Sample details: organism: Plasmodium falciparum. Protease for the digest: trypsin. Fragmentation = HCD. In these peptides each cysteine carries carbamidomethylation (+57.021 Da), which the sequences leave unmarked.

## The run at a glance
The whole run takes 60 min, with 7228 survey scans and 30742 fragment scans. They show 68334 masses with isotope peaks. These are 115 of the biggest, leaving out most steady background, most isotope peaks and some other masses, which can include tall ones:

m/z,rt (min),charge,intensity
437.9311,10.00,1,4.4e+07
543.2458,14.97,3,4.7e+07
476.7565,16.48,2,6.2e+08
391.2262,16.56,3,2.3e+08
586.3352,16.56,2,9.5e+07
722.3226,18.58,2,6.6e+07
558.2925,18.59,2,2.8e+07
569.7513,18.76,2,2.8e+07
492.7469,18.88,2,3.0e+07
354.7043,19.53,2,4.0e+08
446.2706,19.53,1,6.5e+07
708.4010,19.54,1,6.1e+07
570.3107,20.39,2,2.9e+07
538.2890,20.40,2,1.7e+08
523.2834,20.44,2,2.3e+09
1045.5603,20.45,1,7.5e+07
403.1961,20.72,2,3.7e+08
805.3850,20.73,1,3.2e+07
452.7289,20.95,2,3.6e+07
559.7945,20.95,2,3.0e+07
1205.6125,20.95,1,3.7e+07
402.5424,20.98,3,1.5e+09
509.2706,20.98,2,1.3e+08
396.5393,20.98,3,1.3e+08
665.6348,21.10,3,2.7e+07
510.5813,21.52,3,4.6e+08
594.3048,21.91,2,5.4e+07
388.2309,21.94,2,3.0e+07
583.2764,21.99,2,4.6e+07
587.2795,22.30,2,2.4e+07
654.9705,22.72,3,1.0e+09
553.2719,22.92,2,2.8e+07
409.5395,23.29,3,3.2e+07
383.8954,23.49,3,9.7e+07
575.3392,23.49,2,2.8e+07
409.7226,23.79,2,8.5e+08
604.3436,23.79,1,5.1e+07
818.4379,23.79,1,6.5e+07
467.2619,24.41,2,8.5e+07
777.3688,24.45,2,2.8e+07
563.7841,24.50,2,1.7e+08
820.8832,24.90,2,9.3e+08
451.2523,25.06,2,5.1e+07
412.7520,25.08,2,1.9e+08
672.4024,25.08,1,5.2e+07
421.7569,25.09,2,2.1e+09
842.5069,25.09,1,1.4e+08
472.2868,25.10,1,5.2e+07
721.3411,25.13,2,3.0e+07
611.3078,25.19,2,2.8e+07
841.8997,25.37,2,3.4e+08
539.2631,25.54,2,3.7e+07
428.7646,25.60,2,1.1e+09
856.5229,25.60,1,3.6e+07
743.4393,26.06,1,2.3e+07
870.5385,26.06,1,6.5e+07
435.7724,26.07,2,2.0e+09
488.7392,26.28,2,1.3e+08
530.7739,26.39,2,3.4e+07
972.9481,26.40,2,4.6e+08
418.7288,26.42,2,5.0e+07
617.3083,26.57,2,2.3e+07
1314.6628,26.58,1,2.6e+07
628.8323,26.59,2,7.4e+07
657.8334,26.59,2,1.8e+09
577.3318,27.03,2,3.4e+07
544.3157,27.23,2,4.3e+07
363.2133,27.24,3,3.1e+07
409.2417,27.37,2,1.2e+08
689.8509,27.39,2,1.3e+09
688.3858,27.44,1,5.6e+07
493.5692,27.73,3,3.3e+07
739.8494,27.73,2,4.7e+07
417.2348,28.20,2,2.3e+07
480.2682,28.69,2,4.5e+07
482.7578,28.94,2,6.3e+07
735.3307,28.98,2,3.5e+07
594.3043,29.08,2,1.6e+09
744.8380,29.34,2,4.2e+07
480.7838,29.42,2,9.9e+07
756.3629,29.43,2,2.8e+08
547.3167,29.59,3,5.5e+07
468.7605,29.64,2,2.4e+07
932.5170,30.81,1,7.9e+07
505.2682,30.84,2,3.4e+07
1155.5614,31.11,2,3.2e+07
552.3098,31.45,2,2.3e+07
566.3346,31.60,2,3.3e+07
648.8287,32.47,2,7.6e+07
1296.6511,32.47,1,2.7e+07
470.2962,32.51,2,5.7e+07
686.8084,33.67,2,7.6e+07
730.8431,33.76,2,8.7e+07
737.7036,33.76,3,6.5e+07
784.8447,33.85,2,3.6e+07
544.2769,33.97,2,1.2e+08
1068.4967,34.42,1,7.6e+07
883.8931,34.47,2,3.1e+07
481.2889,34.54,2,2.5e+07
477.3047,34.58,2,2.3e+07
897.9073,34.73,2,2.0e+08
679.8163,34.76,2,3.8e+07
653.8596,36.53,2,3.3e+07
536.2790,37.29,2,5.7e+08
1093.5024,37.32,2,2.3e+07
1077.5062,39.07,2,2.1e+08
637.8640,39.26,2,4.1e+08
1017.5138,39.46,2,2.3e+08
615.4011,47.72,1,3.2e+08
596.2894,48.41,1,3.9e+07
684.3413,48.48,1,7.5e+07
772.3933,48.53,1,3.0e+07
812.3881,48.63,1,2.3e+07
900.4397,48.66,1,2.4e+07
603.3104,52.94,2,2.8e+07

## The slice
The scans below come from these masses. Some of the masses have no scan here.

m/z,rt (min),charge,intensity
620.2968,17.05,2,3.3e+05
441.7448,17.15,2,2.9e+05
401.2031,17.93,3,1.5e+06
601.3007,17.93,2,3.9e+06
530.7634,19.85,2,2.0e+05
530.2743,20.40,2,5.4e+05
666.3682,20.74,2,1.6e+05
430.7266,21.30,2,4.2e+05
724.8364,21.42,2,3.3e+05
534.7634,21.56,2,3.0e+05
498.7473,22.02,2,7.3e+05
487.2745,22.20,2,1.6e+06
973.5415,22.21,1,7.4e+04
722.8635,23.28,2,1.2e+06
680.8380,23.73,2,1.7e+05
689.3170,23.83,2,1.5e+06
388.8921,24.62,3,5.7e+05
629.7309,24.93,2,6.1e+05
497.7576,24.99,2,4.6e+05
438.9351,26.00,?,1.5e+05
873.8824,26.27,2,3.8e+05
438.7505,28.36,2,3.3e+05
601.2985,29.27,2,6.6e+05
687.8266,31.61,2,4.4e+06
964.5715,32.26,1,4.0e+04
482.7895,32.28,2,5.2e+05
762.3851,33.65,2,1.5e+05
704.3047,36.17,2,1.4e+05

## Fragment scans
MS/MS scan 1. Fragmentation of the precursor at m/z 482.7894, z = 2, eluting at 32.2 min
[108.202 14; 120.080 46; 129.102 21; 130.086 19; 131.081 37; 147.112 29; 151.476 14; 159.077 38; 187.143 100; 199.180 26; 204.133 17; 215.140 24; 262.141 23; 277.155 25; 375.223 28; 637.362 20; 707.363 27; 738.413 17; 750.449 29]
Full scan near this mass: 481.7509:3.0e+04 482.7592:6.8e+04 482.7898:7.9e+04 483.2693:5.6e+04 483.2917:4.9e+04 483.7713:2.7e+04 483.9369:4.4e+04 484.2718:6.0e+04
Top candidate: TLIYVIDK
Estimated confidence: very strong
Next best: n/a
Labelled peaks: 147.112 y1, 262.141 y2, 375.223 y3, 637.362 y5, 750.449 y6, 215.140 b2, 129.102 y1-18, 130.086 y1-17, 187.143 a2, 277.155 internal IY

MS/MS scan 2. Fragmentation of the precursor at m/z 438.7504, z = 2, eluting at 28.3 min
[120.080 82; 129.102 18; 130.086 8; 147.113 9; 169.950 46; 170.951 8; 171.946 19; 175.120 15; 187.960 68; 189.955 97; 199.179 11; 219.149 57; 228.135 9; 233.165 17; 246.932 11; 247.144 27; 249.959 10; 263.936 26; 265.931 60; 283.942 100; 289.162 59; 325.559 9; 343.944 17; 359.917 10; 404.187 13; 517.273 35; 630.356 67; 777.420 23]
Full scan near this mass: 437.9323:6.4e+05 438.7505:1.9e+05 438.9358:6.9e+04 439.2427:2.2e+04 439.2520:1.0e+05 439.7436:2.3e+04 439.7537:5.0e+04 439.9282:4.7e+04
Top candidate: VFIIDNR
Estimated confidence: very strong
Next best: n/a
Labelled peaks: 175.120 y1, 289.162 y2, 404.187 y3, 517.273 y4, 630.356 y5, 777.420 y6, 247.144 b2, 219.149 a2, 120.080 imm. F

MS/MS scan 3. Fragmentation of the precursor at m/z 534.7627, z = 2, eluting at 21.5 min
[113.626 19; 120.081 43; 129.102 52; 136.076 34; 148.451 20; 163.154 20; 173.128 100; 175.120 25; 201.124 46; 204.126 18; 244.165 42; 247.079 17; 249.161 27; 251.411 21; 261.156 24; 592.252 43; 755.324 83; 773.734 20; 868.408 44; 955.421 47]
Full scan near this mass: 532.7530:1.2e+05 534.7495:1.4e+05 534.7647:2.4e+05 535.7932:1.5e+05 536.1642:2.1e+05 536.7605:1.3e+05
Top candidate: ISIYSDENK
Estimated confidence: very strong
Next best: n/a
Labelled peaks: 261.156 y2, 592.252 y5, 755.324 y6, 868.408 y7, 955.421 y8, 201.124 b2, 129.102 y1-18, 173.128 a2, 136.076 imm. Y

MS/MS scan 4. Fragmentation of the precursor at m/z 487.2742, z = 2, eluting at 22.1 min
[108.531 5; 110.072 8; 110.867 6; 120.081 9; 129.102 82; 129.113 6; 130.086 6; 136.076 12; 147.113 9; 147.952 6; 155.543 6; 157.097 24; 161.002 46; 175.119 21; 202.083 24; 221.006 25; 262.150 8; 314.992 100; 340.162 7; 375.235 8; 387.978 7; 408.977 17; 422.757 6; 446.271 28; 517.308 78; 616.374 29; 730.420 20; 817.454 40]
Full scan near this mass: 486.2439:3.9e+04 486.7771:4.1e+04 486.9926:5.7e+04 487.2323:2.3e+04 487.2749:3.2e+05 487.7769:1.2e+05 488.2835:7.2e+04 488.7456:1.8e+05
Top candidate: GVSNVAALSR
Estimated confidence: very strong
Next best: n/a
Labelled peaks: 175.119 y1, 262.150 y2, 375.235 y3, 446.271 y4, 517.308 y5, 616.374 y6, 730.420 y7, 817.454 y8, 157.097 b2, 340.162 b4-18, 129.102 a2, 202.083 internal SN, 129.113 imm. R

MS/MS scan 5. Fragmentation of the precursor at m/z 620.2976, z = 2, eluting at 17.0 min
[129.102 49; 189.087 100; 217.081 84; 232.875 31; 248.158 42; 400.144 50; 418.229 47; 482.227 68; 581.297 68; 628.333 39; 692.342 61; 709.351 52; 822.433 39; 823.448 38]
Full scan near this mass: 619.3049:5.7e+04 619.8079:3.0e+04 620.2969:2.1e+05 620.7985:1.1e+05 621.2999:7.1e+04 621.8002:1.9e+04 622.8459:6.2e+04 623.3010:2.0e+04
Top candidate: SENSIQVSM[Oxidation]TK
Estimated confidence: very strong
Next best: n/a
Labelled peaks: 248.158 y2, 482.227 y4, 581.297 y5, 709.351 y6, 822.433 y7, 217.081 b2, 129.102 y1-18, 418.229 y4-64, 400.144 b4-18, 189.087 a2

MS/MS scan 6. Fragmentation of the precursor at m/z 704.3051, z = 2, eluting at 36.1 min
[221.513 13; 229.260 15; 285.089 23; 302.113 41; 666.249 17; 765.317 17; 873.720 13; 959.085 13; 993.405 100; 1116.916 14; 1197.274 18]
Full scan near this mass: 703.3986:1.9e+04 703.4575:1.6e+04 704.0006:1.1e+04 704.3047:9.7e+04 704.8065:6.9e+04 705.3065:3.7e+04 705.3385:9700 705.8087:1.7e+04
Top candidate: WDIPMVCDESR
Estimated confidence: strong
Next best: n/a
Labelled peaks: 666.249 y5, 765.317 y6, 993.405 y8, 302.113 b2

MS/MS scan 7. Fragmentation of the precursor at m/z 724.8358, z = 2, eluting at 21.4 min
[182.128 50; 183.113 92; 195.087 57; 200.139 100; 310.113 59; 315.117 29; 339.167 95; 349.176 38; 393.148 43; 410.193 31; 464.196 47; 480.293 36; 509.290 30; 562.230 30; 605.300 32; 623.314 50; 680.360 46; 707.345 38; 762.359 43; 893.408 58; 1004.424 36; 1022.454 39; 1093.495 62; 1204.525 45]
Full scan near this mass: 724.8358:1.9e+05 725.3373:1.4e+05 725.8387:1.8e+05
Top candidate: QVQAEMGQIDSDK
Estimated confidence: very strong
Next best: n/a
Labelled peaks: 349.176 y3, 464.196 y4, 762.359 y7, 893.408 y8, 1022.454 y9, 1093.495 y10, 1004.424 y9-18, 1204.525 y11-17, 339.167 b3-17, 200.139 a2

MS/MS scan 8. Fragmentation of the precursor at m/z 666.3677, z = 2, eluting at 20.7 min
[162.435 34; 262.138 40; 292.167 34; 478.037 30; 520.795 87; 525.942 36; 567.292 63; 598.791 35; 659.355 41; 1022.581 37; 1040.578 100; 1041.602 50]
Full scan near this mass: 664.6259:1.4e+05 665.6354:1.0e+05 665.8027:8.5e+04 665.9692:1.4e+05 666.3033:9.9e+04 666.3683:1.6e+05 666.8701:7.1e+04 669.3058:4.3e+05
Top candidate: YKPQNNIIVDK
Estimated confidence: weak
Next best: n/a
Labelled peaks: 262.138 y2, 1040.578 y9, 520.795 y9(2+), 292.167 b2, 1022.581 y9-18, 567.292 internal PQNNI

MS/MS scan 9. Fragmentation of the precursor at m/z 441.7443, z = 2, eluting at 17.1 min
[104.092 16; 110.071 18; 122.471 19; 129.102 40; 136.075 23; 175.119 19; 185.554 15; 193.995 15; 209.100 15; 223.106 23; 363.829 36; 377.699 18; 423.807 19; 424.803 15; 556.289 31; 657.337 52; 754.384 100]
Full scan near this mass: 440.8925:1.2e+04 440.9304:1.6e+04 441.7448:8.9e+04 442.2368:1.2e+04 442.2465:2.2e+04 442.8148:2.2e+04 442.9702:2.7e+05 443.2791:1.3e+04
Top candidate: KPTFYAR
Estimated confidence: very strong
Next best: n/a
Labelled peaks: 175.119 y1, 556.289 y4, 657.337 y5, 754.384 y6, 377.699 y6(2+), 136.075 imm. Y

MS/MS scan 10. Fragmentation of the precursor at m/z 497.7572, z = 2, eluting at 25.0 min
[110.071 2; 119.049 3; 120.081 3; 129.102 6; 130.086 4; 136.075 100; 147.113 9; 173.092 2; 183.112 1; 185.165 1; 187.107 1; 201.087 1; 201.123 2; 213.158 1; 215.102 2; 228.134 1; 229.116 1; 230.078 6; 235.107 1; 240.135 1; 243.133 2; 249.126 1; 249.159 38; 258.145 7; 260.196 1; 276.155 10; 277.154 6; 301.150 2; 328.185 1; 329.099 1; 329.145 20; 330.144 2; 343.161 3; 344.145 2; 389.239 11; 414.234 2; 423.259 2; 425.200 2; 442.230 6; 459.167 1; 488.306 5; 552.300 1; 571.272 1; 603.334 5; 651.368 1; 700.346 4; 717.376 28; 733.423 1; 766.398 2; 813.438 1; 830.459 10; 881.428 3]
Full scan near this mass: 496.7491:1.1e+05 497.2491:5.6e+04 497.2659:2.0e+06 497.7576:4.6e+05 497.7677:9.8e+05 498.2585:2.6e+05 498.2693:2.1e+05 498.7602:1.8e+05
Top candidate: IDDVEYIK
Estimated confidence: very strong
Next best: n/a
Labelled peaks: 147.113 y1, 260.196 y2, 423.259 y3, 552.300 y4, 651.368 y5, 766.398 y6, 881.428 y7, 229.116 b2, 344.145 b3, 129.102 y1-18, 130.086 y1-17, 425.200 b4-18, 201.123 a2, 459.167 internal DDVE, 136.075 imm. Y

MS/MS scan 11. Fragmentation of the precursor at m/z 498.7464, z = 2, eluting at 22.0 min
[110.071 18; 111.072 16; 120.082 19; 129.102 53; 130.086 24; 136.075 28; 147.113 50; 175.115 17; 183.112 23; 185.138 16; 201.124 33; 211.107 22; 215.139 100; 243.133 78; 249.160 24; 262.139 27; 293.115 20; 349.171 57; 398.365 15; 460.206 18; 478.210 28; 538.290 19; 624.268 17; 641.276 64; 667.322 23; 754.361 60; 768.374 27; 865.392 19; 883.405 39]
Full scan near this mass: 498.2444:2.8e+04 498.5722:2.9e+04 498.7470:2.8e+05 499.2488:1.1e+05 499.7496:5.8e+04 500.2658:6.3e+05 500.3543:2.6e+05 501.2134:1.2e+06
Top candidate: IEIYESDK
Estimated confidence: very strong
Next best: n/a
Labelled peaks: 147.113 y1, 262.139 y2, 349.171 y3, 478.210 y4, 641.276 y5, 754.361 y6, 883.405 y7, 243.133 b2, 129.102 y1-18, 130.086 y1-17, 460.206 y4-18, 865.392 y7-18, 215.139 a2, 293.115 internal YE, 136.075 imm. Y

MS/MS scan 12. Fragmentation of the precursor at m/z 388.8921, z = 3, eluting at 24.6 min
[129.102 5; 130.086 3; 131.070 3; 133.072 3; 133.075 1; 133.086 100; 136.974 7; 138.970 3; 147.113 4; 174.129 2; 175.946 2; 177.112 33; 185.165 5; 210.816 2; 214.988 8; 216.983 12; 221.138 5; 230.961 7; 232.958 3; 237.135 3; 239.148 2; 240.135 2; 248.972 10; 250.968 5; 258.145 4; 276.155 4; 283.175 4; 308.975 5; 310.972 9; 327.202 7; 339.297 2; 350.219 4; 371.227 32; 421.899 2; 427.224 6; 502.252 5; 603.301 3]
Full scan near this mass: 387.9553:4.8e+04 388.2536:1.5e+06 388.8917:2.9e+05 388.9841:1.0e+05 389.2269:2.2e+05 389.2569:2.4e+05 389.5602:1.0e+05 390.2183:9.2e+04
Top candidate: no reliable match

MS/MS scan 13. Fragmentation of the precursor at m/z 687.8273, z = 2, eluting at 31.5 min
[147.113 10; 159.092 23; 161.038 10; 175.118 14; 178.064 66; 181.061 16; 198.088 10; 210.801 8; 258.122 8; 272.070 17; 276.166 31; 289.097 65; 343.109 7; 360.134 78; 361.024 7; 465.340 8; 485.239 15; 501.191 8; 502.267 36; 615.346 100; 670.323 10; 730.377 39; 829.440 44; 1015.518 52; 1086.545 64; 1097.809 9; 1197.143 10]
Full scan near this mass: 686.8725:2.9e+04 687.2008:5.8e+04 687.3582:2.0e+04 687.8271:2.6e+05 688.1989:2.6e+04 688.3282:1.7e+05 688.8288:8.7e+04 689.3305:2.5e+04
Top candidate: CQAWVDLPETR
Estimated confidence: very strong
Next best: n/a
Labelled peaks: 175.118 y1, 276.166 y2, 502.267 y4, 615.346 y5, 730.377 y6, 829.440 y7, 1015.518 y8, 1086.545 y9, 289.097 b2, 360.134 b3, 485.239 y4-17, 272.070 b2-17, 343.109 b3-17, 258.122 internal AW, 159.092 imm. W

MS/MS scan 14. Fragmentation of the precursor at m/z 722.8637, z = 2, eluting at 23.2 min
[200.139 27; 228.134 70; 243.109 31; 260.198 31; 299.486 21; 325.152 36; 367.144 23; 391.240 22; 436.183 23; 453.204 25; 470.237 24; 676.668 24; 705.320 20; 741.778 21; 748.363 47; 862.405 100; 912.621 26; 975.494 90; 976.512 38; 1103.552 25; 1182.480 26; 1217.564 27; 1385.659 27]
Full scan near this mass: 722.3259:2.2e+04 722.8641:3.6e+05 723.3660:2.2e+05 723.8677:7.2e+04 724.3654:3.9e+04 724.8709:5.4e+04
Top candidate: INNQLNNNEMIK
Estimated confidence: very strong
Next best: n/a
Labelled peaks: 260.198 y2, 391.240 y3, 748.363 y6, 862.405 y7, 975.494 y8, 1103.552 y9, 228.134 b2, 470.237 b4, 325.152 b3-17, 453.204 b4-17, 200.139 a2, 243.109 internal NQ

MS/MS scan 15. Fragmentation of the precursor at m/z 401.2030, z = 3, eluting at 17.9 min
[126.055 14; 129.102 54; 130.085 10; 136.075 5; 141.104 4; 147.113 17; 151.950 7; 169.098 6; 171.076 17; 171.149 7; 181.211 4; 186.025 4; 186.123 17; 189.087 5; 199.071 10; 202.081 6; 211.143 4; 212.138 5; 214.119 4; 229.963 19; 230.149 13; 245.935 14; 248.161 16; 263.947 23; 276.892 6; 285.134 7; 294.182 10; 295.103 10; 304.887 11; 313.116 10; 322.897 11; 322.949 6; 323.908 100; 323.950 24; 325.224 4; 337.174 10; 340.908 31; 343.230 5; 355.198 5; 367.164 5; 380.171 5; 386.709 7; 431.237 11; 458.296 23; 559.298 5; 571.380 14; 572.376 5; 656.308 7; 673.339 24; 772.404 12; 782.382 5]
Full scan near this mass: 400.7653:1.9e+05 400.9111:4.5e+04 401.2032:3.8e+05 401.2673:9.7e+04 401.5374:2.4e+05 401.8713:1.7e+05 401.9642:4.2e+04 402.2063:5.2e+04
Top candidate: ESNVVNQHFK
Estimated confidence: very strong
Next best: n/a
Labelled peaks: 147.113 y1, 294.182 y2, 431.237 y3, 559.298 y4, 673.339 y5, 337.174 y5(2+), 772.404 y6, 386.709 y6(2+), 129.102 y1-18, 130.085 y1-17, 656.308 y5-17, 199.071 b2-18, 313.116 b3-18, 189.087 a2

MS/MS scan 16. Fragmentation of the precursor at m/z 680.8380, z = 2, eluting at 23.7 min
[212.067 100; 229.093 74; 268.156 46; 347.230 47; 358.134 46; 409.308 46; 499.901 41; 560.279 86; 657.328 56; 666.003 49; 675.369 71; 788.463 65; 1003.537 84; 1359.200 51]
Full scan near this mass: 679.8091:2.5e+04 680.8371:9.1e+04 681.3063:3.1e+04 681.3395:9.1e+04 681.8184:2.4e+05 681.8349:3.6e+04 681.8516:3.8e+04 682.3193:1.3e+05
Top candidate: NNESQLDNVSIK
Estimated confidence: strong
Next best: n/a
Labelled peaks: 347.230 y3, 675.369 y6, 788.463 y7, 1003.537 y9, 229.093 b2, 358.134 b3, 212.067 b2-17

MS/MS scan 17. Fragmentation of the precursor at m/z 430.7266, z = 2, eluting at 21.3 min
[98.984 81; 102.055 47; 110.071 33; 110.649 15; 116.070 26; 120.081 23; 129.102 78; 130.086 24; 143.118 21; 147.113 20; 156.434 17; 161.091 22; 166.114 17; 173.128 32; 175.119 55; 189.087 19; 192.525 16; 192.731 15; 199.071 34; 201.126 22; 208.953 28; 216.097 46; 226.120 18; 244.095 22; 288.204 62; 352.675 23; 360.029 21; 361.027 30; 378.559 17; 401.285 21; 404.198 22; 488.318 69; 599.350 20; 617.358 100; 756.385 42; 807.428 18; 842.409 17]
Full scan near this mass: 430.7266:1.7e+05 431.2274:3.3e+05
Top candidate: NEESILR
Estimated confidence: very strong
Next best: n/a
Labelled peaks: 175.119 y1, 288.204 y2, 401.285 y3, 488.318 y4, 617.358 y5, 244.095 b2, 599.350 y5-18, 216.097 a2, 102.055 imm. E

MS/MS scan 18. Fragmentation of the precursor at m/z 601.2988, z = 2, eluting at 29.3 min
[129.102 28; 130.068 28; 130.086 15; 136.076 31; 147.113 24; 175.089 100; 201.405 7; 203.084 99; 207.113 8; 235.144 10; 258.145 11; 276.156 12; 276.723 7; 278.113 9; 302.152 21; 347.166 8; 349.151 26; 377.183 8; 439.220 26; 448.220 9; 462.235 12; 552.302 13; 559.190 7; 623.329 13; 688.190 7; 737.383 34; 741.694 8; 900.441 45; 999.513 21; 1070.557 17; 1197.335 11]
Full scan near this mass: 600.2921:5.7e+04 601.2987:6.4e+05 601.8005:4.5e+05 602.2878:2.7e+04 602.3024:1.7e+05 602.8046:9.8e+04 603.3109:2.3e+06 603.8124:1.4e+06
Top candidate: MAVYNALYEK
Estimated confidence: very strong
Next best: n/a
Labelled peaks: 147.113 y1, 276.156 y2, 439.220 y3, 552.302 y4, 737.383 y6, 900.441 y7, 999.513 y8, 1070.557 y9, 203.084 b2, 302.152 b3, 129.102 y1-18, 130.086 y1-17, 258.145 y2-18, 175.089 a2, 278.113 internal YN, 349.151 internal YNA, 377.183 internal VYN, 448.220 internal AVYN, 462.235 internal YNAL, 136.076 imm. Y

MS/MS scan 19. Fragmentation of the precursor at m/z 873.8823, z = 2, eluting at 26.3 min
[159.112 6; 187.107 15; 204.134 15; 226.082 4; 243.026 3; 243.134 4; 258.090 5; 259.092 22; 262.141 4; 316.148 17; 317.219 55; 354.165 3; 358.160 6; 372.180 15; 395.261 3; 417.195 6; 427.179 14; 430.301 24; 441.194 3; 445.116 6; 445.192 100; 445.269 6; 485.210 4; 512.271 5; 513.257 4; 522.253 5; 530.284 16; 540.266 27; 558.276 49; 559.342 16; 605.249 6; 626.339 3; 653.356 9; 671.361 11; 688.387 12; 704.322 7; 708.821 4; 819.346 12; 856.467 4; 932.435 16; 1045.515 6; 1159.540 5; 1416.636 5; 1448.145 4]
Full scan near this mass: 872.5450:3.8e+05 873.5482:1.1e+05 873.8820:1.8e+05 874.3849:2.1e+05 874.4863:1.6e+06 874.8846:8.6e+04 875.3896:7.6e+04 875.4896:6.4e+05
Top candidate: ENSPCNIIDVNNDDK
Estimated confidence: strong
Next best: n/a
Labelled peaks: 262.141 y2, 605.249 y5, 704.322 y6, 819.346 y7, 932.435 y8, 1045.515 y9, 1159.540 y10, 1416.636 y12, 708.821 y12(2+), 226.082 b2-18

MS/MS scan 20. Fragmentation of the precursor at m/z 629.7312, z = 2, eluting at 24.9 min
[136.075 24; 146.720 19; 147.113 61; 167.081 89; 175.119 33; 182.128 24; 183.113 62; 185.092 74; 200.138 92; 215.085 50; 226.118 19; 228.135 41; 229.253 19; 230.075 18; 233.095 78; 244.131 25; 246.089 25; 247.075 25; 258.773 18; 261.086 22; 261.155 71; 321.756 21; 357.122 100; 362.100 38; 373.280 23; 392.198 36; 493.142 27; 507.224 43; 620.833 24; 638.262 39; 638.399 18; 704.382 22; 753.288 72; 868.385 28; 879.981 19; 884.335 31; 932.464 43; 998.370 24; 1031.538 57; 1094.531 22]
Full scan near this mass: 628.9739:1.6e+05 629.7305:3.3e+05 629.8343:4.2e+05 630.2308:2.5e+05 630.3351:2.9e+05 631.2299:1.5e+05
Top candidate: EMNMDMDMNK
Estimated confidence: very strong
Next best: n/a
Labelled peaks: 147.113 y1, 261.155 y2, 392.198 y3, 507.224 y4, 638.262 y5, 753.288 y6, 884.335 y7, 998.370 y8, 261.086 b2, 244.131 y2-17, 357.122 b3-18, 233.095 a2, 362.100 internal DMD, 493.142 internal MDMD

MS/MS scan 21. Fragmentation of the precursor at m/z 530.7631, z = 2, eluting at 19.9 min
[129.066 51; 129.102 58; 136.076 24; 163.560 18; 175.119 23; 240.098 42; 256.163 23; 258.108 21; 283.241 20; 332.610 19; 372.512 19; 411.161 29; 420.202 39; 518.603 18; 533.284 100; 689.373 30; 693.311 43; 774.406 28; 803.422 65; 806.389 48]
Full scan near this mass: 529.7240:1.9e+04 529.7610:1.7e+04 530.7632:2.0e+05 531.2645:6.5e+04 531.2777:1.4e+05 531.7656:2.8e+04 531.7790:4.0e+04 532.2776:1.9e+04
Top candidate: EQNGVLMNR
Estimated confidence: very strong
Next best: n/a
Labelled peaks: 175.119 y1, 420.202 y3, 533.284 y4, 689.373 y6, 803.422 y7, 258.108 b2, 240.098 b2-18, 411.161 b4-18

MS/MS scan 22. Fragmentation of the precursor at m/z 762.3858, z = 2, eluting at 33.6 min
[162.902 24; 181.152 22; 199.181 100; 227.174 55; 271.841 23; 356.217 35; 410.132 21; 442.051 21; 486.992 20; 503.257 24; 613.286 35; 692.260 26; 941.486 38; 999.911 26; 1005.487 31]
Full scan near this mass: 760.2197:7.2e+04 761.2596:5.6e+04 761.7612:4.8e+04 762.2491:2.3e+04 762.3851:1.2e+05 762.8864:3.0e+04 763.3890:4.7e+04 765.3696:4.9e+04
Top candidate: LIEYPSALEDVM[Oxidation]K
Estimated confidence: strong
Next best: n/a
Labelled peaks: 1005.487 y9, 503.257 y9(2+), 227.174 b2, 356.217 b3, 199.181 a2, 613.286 internal PSALED

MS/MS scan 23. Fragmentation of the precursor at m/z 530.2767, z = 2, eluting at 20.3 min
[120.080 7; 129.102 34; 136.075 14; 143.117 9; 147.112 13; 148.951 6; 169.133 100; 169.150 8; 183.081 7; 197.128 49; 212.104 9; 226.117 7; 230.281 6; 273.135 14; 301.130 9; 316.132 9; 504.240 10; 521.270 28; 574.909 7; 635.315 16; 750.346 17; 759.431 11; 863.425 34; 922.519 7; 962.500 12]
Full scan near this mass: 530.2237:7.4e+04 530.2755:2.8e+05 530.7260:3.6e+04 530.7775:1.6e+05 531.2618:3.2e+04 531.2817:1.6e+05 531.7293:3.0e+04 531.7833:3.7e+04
Top candidate: unknown

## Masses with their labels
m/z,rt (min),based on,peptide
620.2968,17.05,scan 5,SENSIQVSM[Oxidation]TK
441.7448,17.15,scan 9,KPTFYAR
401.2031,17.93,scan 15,ESNVVNQHFK
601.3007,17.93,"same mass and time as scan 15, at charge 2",ESNVVNQHFK
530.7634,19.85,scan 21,EQNGVLMNR
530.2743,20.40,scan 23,unassigned
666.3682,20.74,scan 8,YKPQNNIIVDK (uncertain)
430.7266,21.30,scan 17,NEESILR
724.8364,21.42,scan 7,QVQAEMGQIDSDK
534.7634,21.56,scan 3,ISIYSDENK
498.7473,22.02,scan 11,IEIYESDK
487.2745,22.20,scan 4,GVSNVAALSR
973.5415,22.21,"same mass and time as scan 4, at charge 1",GVSNVAALSR
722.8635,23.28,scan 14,INNQLNNNEMIK
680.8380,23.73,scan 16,NNESQLDNVSIK
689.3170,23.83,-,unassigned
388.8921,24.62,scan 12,unassigned
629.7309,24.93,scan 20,EMNMDMDMNK
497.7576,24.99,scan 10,IDDVEYIK
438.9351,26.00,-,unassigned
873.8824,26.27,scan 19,ENSPCNIIDVNNDDK
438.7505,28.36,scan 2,VFIIDNR
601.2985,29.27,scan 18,MAVYNALYEK
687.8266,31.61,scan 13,CQAWVDLPETR
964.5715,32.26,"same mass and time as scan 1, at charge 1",TLIYVIDK
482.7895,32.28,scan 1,TLIYVIDK
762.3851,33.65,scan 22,LIEYPSALEDVM[Oxidation]K
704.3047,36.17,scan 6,WDIPMVCDESR